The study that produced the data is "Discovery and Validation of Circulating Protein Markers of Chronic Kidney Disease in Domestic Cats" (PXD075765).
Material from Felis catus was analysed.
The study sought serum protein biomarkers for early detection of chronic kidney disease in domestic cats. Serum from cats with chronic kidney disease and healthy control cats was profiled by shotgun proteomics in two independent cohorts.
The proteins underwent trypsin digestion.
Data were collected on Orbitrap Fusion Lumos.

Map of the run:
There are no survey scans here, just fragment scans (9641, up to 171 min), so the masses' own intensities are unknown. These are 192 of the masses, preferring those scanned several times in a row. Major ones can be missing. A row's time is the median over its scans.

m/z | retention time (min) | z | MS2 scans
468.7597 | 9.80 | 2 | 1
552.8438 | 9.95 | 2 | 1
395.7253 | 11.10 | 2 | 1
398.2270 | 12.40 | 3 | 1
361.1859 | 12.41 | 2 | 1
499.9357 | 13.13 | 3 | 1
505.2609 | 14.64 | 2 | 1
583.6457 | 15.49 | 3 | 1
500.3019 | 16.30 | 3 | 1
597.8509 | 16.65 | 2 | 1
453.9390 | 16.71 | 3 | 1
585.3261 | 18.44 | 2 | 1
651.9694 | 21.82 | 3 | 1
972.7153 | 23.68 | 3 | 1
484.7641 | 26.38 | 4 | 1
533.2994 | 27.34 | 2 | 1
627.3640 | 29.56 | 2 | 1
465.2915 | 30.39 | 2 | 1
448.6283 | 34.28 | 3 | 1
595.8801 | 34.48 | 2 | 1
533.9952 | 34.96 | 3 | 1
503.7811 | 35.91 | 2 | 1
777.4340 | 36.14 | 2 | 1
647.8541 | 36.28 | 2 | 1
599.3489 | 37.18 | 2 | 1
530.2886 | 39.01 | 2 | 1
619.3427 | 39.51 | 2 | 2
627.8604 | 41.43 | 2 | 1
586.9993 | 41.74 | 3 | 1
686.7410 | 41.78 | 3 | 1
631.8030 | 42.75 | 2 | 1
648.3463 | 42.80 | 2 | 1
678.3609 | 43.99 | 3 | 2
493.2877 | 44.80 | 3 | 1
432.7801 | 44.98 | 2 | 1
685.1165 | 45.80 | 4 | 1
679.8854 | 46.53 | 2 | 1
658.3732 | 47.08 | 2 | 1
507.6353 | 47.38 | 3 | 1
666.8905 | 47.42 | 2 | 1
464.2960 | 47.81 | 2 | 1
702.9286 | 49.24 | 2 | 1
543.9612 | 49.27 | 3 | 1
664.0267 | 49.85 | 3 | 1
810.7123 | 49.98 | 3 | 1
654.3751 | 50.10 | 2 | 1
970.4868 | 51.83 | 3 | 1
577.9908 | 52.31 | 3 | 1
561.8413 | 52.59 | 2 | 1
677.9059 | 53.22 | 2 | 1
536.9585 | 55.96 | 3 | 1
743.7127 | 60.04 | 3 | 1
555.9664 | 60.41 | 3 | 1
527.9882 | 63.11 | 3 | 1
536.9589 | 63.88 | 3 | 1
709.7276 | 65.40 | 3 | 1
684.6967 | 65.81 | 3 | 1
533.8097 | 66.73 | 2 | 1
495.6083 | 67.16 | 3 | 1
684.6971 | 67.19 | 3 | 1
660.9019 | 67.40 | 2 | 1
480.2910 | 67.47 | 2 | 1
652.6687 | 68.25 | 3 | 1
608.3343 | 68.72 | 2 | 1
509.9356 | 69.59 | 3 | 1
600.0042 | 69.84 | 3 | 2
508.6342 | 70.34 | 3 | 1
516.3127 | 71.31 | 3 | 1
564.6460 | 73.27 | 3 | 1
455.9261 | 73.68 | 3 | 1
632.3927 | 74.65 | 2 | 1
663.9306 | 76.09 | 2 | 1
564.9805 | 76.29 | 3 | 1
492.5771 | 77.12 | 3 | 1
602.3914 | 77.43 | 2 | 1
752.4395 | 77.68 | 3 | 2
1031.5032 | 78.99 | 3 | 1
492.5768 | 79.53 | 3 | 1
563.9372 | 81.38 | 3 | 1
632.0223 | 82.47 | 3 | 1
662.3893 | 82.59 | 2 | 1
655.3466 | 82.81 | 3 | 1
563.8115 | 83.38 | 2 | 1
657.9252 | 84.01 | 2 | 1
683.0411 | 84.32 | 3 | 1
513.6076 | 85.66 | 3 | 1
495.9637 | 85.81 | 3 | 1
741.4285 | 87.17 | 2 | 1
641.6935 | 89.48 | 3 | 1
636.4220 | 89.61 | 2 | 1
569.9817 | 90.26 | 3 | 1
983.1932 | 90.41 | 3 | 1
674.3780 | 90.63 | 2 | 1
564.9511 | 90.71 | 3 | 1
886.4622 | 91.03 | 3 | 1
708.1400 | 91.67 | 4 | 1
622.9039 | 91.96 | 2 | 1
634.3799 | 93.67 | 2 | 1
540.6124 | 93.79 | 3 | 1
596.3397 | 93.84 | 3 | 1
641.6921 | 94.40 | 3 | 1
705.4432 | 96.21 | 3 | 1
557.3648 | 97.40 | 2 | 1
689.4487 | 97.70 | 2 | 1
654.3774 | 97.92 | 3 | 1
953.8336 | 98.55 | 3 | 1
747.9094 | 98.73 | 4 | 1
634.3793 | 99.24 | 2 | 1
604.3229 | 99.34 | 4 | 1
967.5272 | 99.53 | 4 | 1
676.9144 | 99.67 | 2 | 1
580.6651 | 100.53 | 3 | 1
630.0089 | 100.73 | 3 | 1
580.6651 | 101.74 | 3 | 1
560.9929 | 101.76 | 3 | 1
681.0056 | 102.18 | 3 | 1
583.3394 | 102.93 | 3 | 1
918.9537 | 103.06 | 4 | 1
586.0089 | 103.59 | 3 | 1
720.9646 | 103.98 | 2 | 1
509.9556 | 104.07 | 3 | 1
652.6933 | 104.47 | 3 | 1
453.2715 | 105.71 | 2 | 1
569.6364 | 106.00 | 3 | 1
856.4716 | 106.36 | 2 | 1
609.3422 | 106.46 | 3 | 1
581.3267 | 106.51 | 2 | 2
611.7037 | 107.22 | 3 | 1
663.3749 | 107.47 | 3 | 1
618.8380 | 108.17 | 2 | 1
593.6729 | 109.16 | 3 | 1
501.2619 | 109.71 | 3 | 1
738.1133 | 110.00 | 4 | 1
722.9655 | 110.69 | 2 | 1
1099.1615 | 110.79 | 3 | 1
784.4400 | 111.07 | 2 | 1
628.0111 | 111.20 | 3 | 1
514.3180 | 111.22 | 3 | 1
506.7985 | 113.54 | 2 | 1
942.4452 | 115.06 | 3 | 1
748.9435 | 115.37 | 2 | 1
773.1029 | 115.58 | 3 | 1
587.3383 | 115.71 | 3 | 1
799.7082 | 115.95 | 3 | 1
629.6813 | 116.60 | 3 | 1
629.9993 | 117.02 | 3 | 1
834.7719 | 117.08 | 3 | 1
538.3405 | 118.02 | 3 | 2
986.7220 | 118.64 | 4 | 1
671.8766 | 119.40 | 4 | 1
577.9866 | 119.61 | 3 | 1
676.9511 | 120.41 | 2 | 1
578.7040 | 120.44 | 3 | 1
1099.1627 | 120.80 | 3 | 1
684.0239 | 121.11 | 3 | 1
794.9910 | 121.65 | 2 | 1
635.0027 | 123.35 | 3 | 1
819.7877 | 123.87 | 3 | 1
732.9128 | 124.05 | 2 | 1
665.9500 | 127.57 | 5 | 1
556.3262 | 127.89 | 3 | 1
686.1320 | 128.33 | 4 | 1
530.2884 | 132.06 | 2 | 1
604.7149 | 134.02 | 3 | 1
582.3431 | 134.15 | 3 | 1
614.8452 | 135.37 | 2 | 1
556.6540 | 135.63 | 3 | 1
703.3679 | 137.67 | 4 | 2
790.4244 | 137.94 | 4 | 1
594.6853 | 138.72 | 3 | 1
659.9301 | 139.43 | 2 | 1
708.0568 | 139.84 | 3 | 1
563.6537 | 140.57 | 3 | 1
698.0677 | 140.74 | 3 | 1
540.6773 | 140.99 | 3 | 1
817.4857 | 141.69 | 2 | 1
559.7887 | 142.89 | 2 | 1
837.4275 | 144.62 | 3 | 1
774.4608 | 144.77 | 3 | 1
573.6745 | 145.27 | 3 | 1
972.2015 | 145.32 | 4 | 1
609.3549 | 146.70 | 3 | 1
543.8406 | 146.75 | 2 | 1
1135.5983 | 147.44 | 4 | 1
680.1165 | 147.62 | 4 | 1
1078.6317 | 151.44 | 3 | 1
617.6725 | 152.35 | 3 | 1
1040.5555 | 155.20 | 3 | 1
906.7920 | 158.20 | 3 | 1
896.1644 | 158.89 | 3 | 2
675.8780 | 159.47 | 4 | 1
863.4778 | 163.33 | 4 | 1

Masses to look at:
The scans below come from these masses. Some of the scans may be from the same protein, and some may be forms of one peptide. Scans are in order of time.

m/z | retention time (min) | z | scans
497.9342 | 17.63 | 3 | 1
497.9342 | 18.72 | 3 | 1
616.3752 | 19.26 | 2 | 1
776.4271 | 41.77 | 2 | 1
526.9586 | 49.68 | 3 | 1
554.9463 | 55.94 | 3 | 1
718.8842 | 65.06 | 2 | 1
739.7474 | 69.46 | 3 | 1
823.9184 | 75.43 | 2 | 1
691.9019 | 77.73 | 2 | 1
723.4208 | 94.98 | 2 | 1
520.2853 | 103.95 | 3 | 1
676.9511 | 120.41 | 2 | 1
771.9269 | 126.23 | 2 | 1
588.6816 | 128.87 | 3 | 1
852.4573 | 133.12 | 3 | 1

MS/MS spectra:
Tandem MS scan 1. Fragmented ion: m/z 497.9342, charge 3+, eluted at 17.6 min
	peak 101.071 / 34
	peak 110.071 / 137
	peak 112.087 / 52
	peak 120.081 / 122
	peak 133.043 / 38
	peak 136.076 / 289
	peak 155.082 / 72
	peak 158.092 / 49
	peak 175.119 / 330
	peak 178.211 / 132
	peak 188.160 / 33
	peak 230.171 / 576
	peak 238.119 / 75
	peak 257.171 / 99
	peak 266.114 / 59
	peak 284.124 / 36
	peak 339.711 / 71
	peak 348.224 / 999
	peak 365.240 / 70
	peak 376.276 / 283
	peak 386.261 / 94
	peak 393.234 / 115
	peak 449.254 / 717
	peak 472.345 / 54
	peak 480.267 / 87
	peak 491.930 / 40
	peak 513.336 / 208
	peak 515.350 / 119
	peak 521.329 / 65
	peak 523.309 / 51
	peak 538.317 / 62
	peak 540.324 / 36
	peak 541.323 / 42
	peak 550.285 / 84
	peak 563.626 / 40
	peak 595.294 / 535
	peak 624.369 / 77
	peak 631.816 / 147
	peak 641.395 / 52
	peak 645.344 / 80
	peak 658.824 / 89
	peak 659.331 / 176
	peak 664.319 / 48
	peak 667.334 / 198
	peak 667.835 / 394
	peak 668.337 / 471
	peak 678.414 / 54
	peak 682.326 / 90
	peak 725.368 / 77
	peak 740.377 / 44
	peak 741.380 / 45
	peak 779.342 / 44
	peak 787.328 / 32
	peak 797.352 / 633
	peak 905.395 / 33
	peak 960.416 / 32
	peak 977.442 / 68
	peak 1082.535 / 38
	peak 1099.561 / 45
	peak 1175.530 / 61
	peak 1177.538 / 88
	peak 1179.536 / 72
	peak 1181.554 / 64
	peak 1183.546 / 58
Fragment annotation:
112.087 R-NH3 immonium
136.076 Y immonium
158.092 y1-NH3
175.119 y1
230.171 whole tag
339.711 y3-NH3++
348.224 y3++
365.240 a1
393.234 b1
449.254 y5++
480.267 b2
491.930 prec-H2O+++
515.350 y2-NH3
521.329 internal YK[TMT6plex]
550.285 y7++
595.294 b3
664.319 b4-H2O
678.414 y3-NH3
682.326 b4
779.342 b5-H2O
797.352 b5
960.416 b6
1082.535 y7-NH3
1099.561 y7
Plausible peptides:
1) [TMT6plex]-YSDSDYK[TMT6plex]R: 99%
Protein: Complement C5 (C5, A0ABI7X0N2)

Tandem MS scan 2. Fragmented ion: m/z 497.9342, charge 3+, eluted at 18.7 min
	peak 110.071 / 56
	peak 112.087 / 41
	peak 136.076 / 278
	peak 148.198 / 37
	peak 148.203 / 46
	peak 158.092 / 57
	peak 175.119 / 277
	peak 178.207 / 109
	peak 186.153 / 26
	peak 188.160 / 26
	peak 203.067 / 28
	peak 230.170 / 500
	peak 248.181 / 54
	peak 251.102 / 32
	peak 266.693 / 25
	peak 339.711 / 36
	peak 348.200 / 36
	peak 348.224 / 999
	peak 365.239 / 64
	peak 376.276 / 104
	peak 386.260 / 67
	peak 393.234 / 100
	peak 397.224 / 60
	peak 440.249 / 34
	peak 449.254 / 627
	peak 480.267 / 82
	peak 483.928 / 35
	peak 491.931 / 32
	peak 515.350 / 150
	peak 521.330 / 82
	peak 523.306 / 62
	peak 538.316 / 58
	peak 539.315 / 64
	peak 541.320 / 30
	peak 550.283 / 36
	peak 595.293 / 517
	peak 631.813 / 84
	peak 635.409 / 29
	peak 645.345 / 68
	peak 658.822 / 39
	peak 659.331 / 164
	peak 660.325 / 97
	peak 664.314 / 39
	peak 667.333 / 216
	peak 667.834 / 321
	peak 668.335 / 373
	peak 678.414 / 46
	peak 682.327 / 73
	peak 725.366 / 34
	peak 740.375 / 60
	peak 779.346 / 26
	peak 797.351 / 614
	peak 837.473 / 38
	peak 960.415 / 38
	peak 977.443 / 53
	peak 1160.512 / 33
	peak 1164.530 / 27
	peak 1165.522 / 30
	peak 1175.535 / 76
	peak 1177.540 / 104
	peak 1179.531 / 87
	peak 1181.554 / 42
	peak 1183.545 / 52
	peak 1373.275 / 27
The same precursor as scan 1. The peaks in common include that scan's b3, b4, b5, b6, y1, y3++, y5++ and y7++.
Fragment annotation:
112.087 R-NH3 immonium
136.076 Y immonium
158.092 y1-NH3
175.119 y1
203.067 internal SD
230.170 whole tag
266.693 y2++
339.711 y3-NH3++
348.224 y3++
365.239 a1
393.234 b1
397.224 y4-NH3++
440.249 y5-H2O++
449.254 y5++
480.267 b2
491.931 prec-H2O+++
515.350 y2-NH3
521.330 internal YK[TMT6plex]
550.283 y7++
595.293 b3
664.314 b4-H2O
678.414 y3-NH3
682.327 b4
779.346 b5-H2O
797.351 b5
960.415 b6
Plausible peptides:
1) [TMT6plex]-YSDSDYK[TMT6plex]R: 99%
Protein: Complement C5 (C5, A0ABI7X0N2)

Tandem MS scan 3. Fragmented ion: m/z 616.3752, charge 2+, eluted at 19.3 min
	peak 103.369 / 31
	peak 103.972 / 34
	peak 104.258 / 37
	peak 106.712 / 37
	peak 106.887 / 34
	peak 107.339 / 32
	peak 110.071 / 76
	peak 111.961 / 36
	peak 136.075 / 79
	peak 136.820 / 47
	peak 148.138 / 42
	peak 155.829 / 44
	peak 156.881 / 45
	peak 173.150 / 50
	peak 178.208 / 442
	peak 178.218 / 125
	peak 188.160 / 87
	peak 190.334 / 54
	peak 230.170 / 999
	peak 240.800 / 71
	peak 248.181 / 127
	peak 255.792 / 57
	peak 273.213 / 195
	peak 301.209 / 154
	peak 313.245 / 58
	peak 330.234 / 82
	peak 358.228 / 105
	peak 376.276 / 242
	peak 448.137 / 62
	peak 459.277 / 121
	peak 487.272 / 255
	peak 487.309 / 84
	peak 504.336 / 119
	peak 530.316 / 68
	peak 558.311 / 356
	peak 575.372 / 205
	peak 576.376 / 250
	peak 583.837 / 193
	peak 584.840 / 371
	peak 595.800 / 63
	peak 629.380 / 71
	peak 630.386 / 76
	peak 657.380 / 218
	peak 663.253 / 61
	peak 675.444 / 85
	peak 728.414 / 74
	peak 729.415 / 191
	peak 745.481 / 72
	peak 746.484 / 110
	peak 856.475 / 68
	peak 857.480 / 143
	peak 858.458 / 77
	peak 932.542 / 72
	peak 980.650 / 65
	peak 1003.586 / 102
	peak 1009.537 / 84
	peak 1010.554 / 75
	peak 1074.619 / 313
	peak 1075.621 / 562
Fragment annotation:
230.170 whole tag
273.213 a1
301.209 b1
330.234 a2
358.228 b2
376.276 y1
459.277 a3
487.272 b3
487.309 y2-NH3
504.336 y2
530.316 a4
558.311 b4
575.372 y3
629.380 a5
657.380 b5
728.414 b6
745.481 y5
856.475 b7
Plausible peptides:
1) [TMT6plex]-AGEAVAQK[TMT6plex]: 99%
Protein: Complement C5 (C5, A0ABI7X0N2)

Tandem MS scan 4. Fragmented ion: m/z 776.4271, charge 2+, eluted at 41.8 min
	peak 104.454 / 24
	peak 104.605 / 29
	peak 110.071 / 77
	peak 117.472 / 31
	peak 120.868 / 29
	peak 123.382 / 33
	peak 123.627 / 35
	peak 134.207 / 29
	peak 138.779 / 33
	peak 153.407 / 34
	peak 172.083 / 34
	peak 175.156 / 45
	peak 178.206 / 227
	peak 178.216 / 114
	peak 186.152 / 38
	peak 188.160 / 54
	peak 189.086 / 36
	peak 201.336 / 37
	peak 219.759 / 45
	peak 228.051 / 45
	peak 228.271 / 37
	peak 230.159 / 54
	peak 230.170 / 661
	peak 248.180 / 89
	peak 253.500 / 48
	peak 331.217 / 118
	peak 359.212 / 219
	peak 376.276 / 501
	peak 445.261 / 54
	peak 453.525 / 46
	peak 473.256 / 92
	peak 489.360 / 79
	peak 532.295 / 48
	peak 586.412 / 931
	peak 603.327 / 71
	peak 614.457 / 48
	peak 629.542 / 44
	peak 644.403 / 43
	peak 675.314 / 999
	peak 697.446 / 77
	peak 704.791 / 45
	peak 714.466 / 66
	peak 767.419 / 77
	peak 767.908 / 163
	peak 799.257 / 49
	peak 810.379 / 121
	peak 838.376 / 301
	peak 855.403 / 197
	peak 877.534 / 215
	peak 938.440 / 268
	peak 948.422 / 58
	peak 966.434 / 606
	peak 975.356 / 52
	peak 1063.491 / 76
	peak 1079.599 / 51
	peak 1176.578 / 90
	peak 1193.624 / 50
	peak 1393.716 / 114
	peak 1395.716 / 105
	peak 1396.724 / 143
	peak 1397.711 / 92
Fragment annotation:
230.170 whole tag
331.217 a1
359.212 b1
376.276 y1
445.261 a2
473.256 b2
489.360 y2
532.295 a3
586.412 y3
675.314 b4
697.446 y4-NH3
714.466 y4
767.419 prec-H2O++
767.908 prec-NH3++
810.379 a5
838.376 b5
877.534 y5
938.440 a6
948.422 b6-H2O
966.434 b6
1063.491 b7
1079.599 y7
1176.578 b8
1193.624 y8
Plausible peptides:
1) [TMT6plex]-ENSDYQPIK[TMT6plex]: 99%
Protein: Complement C5 (C5, A0ABI7X0N2)

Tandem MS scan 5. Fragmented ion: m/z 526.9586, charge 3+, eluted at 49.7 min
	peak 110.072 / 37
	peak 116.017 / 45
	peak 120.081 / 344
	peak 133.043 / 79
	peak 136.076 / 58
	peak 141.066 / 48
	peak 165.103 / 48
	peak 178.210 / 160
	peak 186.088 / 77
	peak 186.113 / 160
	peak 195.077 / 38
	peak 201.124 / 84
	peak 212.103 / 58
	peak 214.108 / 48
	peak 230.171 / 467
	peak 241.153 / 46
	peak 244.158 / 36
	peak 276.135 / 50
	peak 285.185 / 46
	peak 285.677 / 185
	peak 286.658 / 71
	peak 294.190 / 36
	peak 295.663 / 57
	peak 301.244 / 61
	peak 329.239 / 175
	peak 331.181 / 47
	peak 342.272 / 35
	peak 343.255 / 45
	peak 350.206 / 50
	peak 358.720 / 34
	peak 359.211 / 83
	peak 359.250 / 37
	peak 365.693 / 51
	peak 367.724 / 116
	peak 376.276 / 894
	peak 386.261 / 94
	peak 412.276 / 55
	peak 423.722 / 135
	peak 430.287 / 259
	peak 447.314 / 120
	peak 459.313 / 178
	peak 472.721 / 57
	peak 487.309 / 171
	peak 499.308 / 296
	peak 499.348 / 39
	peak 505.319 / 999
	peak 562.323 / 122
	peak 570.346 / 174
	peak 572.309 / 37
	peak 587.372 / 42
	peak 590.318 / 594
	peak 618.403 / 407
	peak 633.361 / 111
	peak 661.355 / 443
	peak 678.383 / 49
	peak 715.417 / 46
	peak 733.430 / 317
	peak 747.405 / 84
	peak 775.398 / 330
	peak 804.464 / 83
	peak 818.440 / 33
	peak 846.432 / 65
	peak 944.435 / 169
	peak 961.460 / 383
Fragment annotation:
133.043 C(cam) immonium
186.088 internal AN
230.171 whole tag
244.158 y2-H2O++
301.244 a1
329.239 b1
359.250 y1-NH3
376.276 y1
412.276 b2-H2O
430.287 b2
487.309 y2-H2O
505.319 y2
562.323 a3
572.309 b3-H2O
590.318 b3
618.403 y3
633.361 a4
661.355 b4
715.417 y4-H2O
733.430 y4
747.405 a5
775.398 b5
804.464 y5
818.440 a6
846.432 b6
944.435 b7-NH3
961.460 b7
Plausible peptides:
1) [TMT6plex]-VTC[Carbamidomethyl]ANADLEK[TMT6plex]: 99%
Protein: Complement C5 (C5, A0ABI7X0N2)

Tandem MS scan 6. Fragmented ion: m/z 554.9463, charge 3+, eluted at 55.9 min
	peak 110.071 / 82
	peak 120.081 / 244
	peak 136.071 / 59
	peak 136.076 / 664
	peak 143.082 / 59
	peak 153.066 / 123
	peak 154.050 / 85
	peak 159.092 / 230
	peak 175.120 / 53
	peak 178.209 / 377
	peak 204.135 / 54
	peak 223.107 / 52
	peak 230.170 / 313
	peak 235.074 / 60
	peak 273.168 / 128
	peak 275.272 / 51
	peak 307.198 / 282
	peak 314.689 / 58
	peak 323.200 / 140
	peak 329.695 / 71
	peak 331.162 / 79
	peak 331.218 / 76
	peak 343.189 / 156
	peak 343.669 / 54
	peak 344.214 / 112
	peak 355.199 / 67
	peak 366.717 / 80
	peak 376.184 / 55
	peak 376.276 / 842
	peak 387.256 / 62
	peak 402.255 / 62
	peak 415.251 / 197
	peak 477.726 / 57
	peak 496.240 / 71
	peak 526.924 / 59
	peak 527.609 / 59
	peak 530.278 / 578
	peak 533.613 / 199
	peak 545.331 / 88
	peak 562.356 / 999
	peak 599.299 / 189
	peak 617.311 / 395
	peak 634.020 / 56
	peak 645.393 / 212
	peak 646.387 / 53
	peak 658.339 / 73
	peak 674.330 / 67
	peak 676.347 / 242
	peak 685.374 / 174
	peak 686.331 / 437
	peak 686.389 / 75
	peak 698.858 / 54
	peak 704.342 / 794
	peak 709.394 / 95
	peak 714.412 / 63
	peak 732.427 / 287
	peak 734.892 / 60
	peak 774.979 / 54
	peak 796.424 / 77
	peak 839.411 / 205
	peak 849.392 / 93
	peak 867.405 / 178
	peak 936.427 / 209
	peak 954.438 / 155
Fragment annotation:
136.076 Y immonium
159.092 W immonium
230.170 whole tag
235.074 internal SM[Oxidation]
273.168 y2-NH3++
323.200 y3-CH4SO++
344.214 b1
355.199 y3++
376.276 y1
387.256 a2
415.251 b2
530.278 b3
533.613 prec-CH4SO+++
545.331 y2-NH3
562.356 y2
599.299 b4-H2O
617.311 b4
645.393 y3-CH4SO
676.347 a5
686.331 b5-H2O
704.342 b5
709.394 y3
732.427 y4-CH4SO
796.424 y4
839.411 a6
849.392 b6-H2O
867.405 b6
936.427 b7-H2O
954.438 b7
Plausible peptides:
1) [TMT6plex]-NADSSYSM[Oxidation]WK[TMT6plex]: 99%
Protein: Complement C5 (C5, A0ABI7X0N2)

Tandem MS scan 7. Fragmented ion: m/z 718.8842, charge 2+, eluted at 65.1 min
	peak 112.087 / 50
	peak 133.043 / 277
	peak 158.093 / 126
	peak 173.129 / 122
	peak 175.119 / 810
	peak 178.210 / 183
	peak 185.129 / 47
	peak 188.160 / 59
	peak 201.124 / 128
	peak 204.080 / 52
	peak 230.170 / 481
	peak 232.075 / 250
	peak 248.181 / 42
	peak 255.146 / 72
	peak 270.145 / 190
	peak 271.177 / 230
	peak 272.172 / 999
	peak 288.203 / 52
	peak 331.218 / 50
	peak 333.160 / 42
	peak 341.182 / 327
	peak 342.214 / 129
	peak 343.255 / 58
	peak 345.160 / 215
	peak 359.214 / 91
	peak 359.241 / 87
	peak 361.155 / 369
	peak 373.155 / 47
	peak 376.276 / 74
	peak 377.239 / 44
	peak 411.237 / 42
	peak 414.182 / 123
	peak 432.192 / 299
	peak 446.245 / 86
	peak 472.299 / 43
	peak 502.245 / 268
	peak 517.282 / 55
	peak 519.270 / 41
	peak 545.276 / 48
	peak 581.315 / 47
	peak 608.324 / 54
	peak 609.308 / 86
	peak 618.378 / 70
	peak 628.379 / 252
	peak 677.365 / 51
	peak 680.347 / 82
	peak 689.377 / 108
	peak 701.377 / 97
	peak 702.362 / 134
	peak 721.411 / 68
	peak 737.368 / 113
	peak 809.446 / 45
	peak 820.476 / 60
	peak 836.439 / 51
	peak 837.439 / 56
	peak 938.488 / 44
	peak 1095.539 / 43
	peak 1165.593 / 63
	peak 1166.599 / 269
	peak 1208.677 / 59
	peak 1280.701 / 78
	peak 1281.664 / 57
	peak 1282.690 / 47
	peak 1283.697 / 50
Fragment annotation:
112.087 R-NH3 immonium
158.093 y1-NH3
175.119 y1
230.170 whole tag
255.146 y2-NH3
272.172 y2
331.218 a1
359.214 b1
446.245 b2
581.315 a3
609.308 b3
680.347 b4
737.368 b5
836.439 b6
1165.593 b9
Plausible peptides:
1) [TMT6plex]-ESYAGVTLDPR: 99%
Protein: Complement C5 (C5, A0ABI7X0N2)

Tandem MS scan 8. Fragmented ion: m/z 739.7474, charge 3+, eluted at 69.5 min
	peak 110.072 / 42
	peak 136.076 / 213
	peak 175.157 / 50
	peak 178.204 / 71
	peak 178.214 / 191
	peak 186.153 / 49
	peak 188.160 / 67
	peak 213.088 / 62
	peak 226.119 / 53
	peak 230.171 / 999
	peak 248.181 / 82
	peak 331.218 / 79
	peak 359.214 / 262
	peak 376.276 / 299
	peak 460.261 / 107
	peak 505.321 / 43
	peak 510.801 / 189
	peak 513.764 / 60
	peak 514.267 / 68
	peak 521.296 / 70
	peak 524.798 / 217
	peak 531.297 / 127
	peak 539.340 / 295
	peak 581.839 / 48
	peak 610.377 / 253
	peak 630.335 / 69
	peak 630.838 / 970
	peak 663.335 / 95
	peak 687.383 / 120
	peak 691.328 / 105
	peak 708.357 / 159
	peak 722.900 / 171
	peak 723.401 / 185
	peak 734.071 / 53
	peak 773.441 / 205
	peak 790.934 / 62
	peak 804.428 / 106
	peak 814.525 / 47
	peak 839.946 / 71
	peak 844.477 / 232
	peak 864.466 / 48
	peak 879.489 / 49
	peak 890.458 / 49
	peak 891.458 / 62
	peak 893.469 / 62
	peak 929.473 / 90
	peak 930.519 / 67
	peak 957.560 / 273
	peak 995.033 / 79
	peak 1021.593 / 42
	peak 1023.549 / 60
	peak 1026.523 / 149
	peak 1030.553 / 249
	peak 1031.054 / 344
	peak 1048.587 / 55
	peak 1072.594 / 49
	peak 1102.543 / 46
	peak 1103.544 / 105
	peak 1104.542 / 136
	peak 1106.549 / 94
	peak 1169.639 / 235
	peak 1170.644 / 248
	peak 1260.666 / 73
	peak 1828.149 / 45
Fragment annotation:
136.076 Y immonium
213.088 internal PD
230.171 whole tag
331.218 a1
359.214 b1
376.276 y1
460.261 b2
524.798 b5++
531.297 b3
539.340 y2
610.377 y3
630.838 b7++
663.335 a4
687.383 b8++
691.328 b4
722.900 b9++
723.401 b9++ M+1
734.071 prec-NH3+++
773.441 y4
804.428 b10++
839.946 b11++
844.477 y5
879.489 y11++
957.560 y6
1048.587 b5
1072.594 y7
1169.639 y8
1170.644 y8 M+1
1260.666 b7
Plausible peptides:
1) [TMT6plex]-ETAC[Carbamidomethyl]K[TMT6plex]PDIAYAYK[TMT6plex]: 99%
Protein: Complement C5 (C5, A0ABI7X0N2)

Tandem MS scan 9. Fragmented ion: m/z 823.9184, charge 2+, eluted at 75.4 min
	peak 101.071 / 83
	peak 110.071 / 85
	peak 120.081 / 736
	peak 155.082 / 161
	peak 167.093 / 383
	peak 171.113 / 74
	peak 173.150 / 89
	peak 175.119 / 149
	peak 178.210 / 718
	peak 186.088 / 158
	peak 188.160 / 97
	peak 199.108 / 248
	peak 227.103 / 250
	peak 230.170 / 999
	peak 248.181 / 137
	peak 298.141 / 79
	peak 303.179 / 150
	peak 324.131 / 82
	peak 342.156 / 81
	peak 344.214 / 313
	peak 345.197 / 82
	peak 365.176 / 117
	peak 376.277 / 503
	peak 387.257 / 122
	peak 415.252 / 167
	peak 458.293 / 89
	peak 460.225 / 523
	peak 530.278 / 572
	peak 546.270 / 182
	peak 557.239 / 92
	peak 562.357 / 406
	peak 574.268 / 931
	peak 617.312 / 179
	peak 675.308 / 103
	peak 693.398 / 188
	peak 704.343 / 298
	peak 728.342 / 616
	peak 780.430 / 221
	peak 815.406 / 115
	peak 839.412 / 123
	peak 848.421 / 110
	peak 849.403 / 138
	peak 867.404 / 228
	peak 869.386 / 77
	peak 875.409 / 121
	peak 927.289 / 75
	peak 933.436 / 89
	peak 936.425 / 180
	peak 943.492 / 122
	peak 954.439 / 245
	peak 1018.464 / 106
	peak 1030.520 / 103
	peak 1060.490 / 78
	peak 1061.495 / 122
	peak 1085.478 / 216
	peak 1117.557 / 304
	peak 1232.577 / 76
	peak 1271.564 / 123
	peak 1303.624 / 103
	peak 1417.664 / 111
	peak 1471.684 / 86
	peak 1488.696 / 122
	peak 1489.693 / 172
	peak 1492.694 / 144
Compared with scan 6, the neutral mass is about 15.99 Da lighter. The peaks in common include scan 6's b2, b3, b4, b5, b6, b7, y1 and y2. Shifted by that mass: scan 6's y3 to 693.398, y4 to 780.430.
Fragment annotation:
230.170 whole tag
344.214 b1
376.277 y1
387.257 a2
415.252 b2
530.278 b3
562.357 y2
617.312 b4
693.398 y3
704.343 b5
780.430 y4
815.406 prec-NH3++
839.412 a6
849.403 b6-H2O
867.404 b6
936.425 b7-H2O
943.492 y5
954.439 b7
1030.520 y6
1085.478 b8
1117.557 y7
1232.577 y8
1271.564 b9
1303.624 y9
Plausible peptides:
1) [TMT6plex]-NADSSYSMWK[TMT6plex]: 99%
Protein: Complement C5 (C5, A0ABI7X0N2)

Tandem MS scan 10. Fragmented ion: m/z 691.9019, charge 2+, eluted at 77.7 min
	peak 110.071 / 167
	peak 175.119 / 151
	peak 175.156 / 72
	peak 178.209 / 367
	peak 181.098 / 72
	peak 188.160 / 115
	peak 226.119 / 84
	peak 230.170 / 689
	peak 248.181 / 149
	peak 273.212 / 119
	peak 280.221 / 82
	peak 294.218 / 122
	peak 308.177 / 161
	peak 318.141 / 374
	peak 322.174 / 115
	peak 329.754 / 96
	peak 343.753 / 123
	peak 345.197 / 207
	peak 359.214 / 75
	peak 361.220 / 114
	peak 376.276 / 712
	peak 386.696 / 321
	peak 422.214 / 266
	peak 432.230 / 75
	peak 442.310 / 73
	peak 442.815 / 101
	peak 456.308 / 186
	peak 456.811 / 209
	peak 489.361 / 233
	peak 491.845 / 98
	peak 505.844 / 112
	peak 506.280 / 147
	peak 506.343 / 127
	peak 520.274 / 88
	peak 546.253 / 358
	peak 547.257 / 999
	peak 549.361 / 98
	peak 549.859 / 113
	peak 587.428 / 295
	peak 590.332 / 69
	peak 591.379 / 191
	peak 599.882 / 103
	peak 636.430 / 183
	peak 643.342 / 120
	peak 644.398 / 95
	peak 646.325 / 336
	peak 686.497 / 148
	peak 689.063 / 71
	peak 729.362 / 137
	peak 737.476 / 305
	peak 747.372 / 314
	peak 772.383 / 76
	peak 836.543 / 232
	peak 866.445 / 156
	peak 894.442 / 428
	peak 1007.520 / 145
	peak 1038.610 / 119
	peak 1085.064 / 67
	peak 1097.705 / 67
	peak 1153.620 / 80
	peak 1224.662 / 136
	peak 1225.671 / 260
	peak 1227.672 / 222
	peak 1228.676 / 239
Fragment annotation:
230.170 whole tag
345.197 b1
376.276 y1
432.230 b2
489.361 y2
547.257 b3
636.430 y3
646.325 b4
729.362 b5-H2O
737.476 y4
747.372 b5
836.543 y5
866.445 a6
894.442 b6
1007.520 b7
1038.610 y7
Plausible peptides:
1) [TMT6plex]-DSDVTFIK[TMT6plex]: 99%
Protein: Complement C5 (C5, A0ABI7X0N2)

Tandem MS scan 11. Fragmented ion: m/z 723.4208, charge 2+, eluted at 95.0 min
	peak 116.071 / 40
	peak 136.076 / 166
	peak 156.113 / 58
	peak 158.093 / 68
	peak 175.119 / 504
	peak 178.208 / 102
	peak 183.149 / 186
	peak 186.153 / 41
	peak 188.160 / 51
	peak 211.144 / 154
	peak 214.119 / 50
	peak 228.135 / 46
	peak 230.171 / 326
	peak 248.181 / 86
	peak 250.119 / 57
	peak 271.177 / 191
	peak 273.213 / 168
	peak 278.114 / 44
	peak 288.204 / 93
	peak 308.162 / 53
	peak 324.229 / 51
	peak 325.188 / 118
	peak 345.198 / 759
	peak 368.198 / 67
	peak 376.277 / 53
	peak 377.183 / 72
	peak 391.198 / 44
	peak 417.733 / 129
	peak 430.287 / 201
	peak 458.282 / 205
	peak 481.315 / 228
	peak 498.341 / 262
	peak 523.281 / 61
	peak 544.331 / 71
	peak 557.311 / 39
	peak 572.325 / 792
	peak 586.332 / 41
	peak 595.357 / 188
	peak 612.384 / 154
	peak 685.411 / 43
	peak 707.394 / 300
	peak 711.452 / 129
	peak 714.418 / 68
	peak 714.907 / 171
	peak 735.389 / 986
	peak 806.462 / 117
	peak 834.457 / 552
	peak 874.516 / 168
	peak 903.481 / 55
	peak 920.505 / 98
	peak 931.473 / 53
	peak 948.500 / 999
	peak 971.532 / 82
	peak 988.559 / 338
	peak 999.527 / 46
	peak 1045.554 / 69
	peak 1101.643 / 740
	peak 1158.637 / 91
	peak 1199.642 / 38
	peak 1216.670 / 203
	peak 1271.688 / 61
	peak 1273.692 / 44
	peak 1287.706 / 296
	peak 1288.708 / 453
Fragment annotation:
136.076 Y immonium
158.093 y1-NH3
175.119 y1
183.149 internal PI-CO
211.144 internal PI
214.119 internal VN
228.135 internal IN
230.171 whole tag
250.119 internal NY-CO
271.177 y2-NH3
278.114 internal NY
288.204 y2
324.229 internal PII
325.188 internal NPI
345.198 b1
377.183 internal NYV
391.198 internal INY
430.287 a2
458.282 b2
481.315 y4-NH3
498.341 y4
544.331 a3
572.325 b3
595.357 y5-NH3
612.384 y5
707.394 a4
711.452 y6
714.418 prec-H2O++
714.907 prec-NH3++
735.389 b4
806.462 a5
834.457 b5
874.516 y7
920.505 a6
931.473 b6-NH3
948.500 b6
971.532 y8-NH3
988.559 y8
1045.554 b7
1101.643 y9
1158.637 b8
Plausible peptides:
1) [TMT6plex]-DINYVNPIIR: 99%
Protein: Complement C5 (C5, A0ABI7X0N2)

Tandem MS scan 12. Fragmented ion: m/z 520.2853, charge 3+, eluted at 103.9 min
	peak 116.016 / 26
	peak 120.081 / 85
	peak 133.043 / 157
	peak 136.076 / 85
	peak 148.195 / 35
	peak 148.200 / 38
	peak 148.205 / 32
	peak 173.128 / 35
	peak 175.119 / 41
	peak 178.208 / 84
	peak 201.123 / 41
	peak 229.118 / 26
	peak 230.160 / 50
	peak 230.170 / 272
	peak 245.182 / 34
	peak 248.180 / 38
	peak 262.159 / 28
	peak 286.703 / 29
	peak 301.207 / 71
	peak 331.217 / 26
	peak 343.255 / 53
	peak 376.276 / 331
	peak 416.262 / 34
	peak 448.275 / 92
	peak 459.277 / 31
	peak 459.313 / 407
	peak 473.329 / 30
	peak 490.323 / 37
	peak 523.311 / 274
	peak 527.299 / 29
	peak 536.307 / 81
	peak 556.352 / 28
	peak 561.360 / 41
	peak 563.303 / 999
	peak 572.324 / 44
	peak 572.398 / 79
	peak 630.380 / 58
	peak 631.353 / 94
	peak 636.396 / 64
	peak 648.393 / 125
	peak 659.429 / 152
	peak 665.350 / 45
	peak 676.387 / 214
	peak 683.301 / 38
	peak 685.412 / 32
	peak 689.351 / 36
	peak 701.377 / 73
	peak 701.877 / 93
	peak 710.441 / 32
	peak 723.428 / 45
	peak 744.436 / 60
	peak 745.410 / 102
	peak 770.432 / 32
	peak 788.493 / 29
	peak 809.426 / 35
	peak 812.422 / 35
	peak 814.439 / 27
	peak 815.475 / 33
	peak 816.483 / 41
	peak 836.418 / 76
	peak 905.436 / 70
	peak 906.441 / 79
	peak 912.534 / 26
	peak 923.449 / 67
Fragment annotation:
120.081 F immonium
133.043 C(cam) immonium
173.128 internal SL-CO
201.123 internal SL
229.118 internal DI
230.160 y2-CH4SO++
230.170 whole tag
262.159 y2++
301.207 b1
376.276 y1
448.275 b2
459.313 y2-CH4SO
523.311 y2
563.303 b3
572.398 y3-CH4SO
636.396 y3
648.393 a4
659.429 y4-CH4SO
676.387 b4
723.428 y4
836.418 b5
905.436 b6-H2O
906.441 b6-H2O M+1
923.449 b6
Plausible peptides:
1) [TMT6plex]-AFDIC[Carbamidomethyl]SLM[Oxidation]K[TMT6plex]: 99%
Protein: Complement C5 (C5, A0ABI7X0N2)

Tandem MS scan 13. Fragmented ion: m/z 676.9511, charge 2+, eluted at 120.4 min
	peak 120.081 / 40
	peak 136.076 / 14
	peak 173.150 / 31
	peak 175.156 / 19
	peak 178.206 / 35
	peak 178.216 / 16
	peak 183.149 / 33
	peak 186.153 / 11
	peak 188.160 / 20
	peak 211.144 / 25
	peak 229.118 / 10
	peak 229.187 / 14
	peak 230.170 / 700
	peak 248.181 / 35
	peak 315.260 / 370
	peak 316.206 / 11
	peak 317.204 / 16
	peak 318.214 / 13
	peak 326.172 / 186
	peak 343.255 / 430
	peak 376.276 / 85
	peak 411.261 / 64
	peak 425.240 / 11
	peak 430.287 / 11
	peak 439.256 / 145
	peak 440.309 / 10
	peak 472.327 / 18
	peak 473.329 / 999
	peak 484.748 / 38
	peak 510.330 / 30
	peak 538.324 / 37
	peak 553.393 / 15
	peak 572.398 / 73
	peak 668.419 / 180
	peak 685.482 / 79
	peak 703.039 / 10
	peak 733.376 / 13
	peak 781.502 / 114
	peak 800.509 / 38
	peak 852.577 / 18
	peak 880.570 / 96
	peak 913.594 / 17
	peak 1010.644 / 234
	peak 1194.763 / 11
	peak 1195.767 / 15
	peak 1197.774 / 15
Fragment annotation:
183.149 internal PL-CO
211.144 internal PL
229.118 internal LD
230.170 whole tag
315.260 a1
326.172 internal PLD
343.255 b1
376.276 y1
425.240 internal DLVP
439.256 internal PLDL
440.309 b2
473.329 y2
538.324 internal PLDLV
553.393 b3
572.398 y3
668.419 b4
685.482 y4
781.502 b5
800.509 y5
852.577 a6
880.570 b6
913.594 y6
1010.644 y7
Plausible peptides:
1) [TMT6plex]-IPLDLVPK[TMT6plex]: 99%
Protein: Complement C5 (C5, A0ABI7X0N2)

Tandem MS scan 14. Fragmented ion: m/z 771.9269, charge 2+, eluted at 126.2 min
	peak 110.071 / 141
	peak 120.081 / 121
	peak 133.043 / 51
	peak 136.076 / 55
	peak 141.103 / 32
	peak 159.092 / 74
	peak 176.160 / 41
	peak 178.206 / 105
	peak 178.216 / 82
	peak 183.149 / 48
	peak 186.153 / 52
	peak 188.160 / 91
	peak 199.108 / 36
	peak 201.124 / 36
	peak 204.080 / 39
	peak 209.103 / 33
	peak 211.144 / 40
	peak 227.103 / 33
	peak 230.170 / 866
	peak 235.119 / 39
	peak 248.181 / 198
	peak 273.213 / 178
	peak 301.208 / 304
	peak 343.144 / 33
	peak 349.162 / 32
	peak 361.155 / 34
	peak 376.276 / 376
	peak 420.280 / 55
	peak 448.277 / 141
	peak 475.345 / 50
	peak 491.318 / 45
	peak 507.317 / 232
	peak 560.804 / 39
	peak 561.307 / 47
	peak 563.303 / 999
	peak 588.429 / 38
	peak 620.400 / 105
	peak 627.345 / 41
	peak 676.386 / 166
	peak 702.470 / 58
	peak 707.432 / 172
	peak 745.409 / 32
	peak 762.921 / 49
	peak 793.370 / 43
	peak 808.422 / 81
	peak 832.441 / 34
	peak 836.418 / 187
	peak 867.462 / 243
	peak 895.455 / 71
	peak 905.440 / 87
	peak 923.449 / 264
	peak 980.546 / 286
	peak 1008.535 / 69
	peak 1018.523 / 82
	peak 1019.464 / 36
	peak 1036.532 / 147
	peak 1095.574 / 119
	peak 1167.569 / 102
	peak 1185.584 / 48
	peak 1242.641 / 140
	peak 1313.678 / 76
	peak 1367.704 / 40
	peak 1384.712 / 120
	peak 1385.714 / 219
Relative to scan 12, this peptide measures about 15.99 Da lighter. Recurring here: scan 12's b1, b2, b3, b4, b5, b6 and y1. Shifted by that mass: scan 12's y2 to 507.317, y3 to 620.400, y4 to 707.432.
Fragment annotation:
120.081 F immonium
133.043 C(cam) immonium
201.124 internal SL
230.170 whole tag
273.213 a1
301.208 b1
343.144 internal IC[Carbamidomethyl]S-H2O
361.155 internal IC[Carbamidomethyl]S
376.276 y1
420.280 a2
448.277 b2
507.317 y2
563.303 b3
620.400 y3
676.386 b4
707.432 y4
762.921 prec-H2O++
808.422 a5
836.418 b5
867.462 y5
895.455 a6
905.440 b6-H2O
923.449 b6
980.546 y6
1008.535 a7
1018.523 b7-H2O
1036.532 b7
1095.574 y7
1167.569 b8
1242.641 y8
Plausible peptides:
1) [TMT6plex]-AFDIC[Carbamidomethyl]SLMK[TMT6plex]: 99%
Protein: Complement C5 (C5, A0ABI7X0N2)

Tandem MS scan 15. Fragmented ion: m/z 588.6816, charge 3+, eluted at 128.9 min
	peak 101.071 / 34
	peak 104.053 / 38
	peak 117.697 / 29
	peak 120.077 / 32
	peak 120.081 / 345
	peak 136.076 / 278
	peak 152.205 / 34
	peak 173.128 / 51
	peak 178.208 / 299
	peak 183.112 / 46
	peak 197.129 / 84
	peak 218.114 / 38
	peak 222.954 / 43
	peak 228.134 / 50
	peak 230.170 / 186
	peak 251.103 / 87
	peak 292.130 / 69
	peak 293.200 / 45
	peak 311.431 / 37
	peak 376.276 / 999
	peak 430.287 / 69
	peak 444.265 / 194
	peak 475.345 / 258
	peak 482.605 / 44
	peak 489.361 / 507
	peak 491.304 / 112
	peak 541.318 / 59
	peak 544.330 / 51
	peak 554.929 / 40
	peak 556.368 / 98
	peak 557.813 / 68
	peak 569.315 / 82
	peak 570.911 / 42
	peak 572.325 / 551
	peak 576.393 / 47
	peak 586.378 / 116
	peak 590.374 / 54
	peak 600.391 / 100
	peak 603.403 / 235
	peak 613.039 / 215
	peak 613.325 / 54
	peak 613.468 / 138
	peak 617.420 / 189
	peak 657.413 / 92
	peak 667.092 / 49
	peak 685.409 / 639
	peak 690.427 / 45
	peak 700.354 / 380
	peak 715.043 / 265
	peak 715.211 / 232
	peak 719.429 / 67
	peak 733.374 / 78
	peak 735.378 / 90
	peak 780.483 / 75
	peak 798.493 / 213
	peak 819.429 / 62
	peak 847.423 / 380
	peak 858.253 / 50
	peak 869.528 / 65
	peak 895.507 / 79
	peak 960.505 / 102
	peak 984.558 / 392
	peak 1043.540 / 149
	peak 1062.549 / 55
Fragment annotation:
101.071 Q immonium
136.076 Y immonium
230.170 whole tag
292.130 internal YQ
376.276 y1
444.265 b2
489.361 y2
544.330 a3
572.325 b3
600.391 y3-NH3
617.420 y3
657.413 a4
685.409 b4
780.483 y4
798.493 b5
869.528 b6
895.507 y5
984.558 b7
Plausible peptides:
1) [TMT6plex]-VDQLLADYQIK[TMT6plex]: 99%
Protein: Complement C5 (C5, A0ABI7X0N2)

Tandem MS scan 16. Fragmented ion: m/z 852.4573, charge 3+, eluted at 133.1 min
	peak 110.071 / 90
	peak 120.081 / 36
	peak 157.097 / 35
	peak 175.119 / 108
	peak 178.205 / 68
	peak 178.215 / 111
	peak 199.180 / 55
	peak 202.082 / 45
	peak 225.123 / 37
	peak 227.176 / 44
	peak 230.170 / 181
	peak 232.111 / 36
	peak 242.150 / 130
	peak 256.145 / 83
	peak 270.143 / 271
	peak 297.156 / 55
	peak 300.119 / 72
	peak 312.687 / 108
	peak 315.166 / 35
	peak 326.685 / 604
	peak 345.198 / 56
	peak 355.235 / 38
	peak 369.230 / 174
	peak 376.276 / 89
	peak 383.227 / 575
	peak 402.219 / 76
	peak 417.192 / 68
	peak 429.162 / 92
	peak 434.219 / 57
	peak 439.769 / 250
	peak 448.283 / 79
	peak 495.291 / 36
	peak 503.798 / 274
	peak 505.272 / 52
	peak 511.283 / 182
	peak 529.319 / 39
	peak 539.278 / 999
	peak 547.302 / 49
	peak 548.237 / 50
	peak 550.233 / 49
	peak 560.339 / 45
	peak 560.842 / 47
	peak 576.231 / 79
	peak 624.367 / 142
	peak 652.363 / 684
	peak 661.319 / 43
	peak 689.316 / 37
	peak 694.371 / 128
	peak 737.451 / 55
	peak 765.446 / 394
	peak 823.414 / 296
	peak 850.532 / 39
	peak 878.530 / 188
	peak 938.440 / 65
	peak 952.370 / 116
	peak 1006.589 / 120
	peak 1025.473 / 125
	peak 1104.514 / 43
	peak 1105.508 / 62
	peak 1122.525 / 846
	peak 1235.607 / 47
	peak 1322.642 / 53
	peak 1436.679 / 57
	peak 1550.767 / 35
Fragment annotation:
110.071 H immonium
120.081 F immonium
175.119 y1
199.180 internal II-CO
202.082 internal NS
227.176 internal II
230.170 whole tag
242.150 internal LQ
270.143 b3++
297.156 internal LNS-H2O
300.119 internal PSD
315.166 internal LNS
326.685 b4++
345.198 b1
355.235 internal ILQ
383.227 b5++
402.219 b2
417.192 y3-NH3
429.162 internal PSDE
434.219 y3
439.769 b6++
503.798 b7++
511.283 a3
539.278 b3
547.302 y4
550.233 internal EFLC[Carbamidomethyl]
560.339 b8++
560.842 b8++ M+1
576.231 internal PSDEF
624.367 a4
652.363 b4
689.316 internal PSDEFL
694.371 y5
737.451 a5
765.446 b5
823.414 y6
850.532 a6
878.530 b6
938.440 y7
1006.589 b7
1025.473 y8
1104.514 y9-H2O
1105.508 y9-NH3
1122.525 y9
1235.607 y10
1322.642 y11
1436.679 y12
Plausible peptides:
1) [TMT6plex]-DGHIILQLNSIPSDEFLC[Carbamidomethyl]VR: 99%
Protein: Complement C5 (C5, A0ABI7X0N2)

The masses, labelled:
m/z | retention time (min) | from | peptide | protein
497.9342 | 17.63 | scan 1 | [TMT6plex]-YSDSDYK[TMT6plex]R | Complement C5 (A0ABI7X0N2)
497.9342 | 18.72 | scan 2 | [TMT6plex]-YSDSDYK[TMT6plex]R | Complement C5 (A0ABI7X0N2)
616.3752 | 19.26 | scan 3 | [TMT6plex]-AGEAVAQK[TMT6plex] | Complement C5 (A0ABI7X0N2)
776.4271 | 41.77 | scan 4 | [TMT6plex]-ENSDYQPIK[TMT6plex] | Complement C5 (A0ABI7X0N2)
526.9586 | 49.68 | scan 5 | [TMT6plex]-VTC[Carbamidomethyl]ANADLEK[TMT6plex] | Complement C5 (A0ABI7X0N2)
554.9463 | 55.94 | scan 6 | [TMT6plex]-NADSSYSM[Oxidation]WK[TMT6plex] | Complement C5 (A0ABI7X0N2)
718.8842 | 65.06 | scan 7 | [TMT6plex]-ESYAGVTLDPR | Complement C5 (A0ABI7X0N2)
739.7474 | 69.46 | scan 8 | [TMT6plex]-ETAC[Carbamidomethyl]K[TMT6plex]PDIAYAYK[TMT6plex] | Complement C5 (A0ABI7X0N2)
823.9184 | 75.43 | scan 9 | [TMT6plex]-NADSSYSMWK[TMT6plex] | Complement C5 (A0ABI7X0N2)
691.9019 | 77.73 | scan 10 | [TMT6plex]-DSDVTFIK[TMT6plex] | Complement C5 (A0ABI7X0N2)
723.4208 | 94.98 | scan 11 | [TMT6plex]-DINYVNPIIR | Complement C5 (A0ABI7X0N2)
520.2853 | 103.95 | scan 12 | [TMT6plex]-AFDIC[Carbamidomethyl]SLM[Oxidation]K[TMT6plex] | Complement C5 (A0ABI7X0N2)
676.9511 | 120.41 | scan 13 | [TMT6plex]-IPLDLVPK[TMT6plex] | Complement C5 (A0ABI7X0N2)
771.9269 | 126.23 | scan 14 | [TMT6plex]-AFDIC[Carbamidomethyl]SLMK[TMT6plex] | Complement C5 (A0ABI7X0N2)
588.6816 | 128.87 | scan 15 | [TMT6plex]-VDQLLADYQIK[TMT6plex] | Complement C5 (A0ABI7X0N2)
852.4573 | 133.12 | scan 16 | [TMT6plex]-DGHIILQLNSIPSDEFLC[Carbamidomethyl]VR | Complement C5 (A0ABI7X0N2)

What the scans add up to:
- Scans 1, 2, 3, 4, 5, 6, 7, 8, 9, 10, 11, 12, 13, 14, 15 and 16: 13 peptides of Complement C5 (C5, A0ABI7X0N2). These scans cover residues 938-948, 964-971, 1062-1071, 1121-1129, 1156-1164, 1264-1273, 1395-1402, 1447-1477, 1551-1563, 1588-1603 and 1605-1614 of its 1680 residues.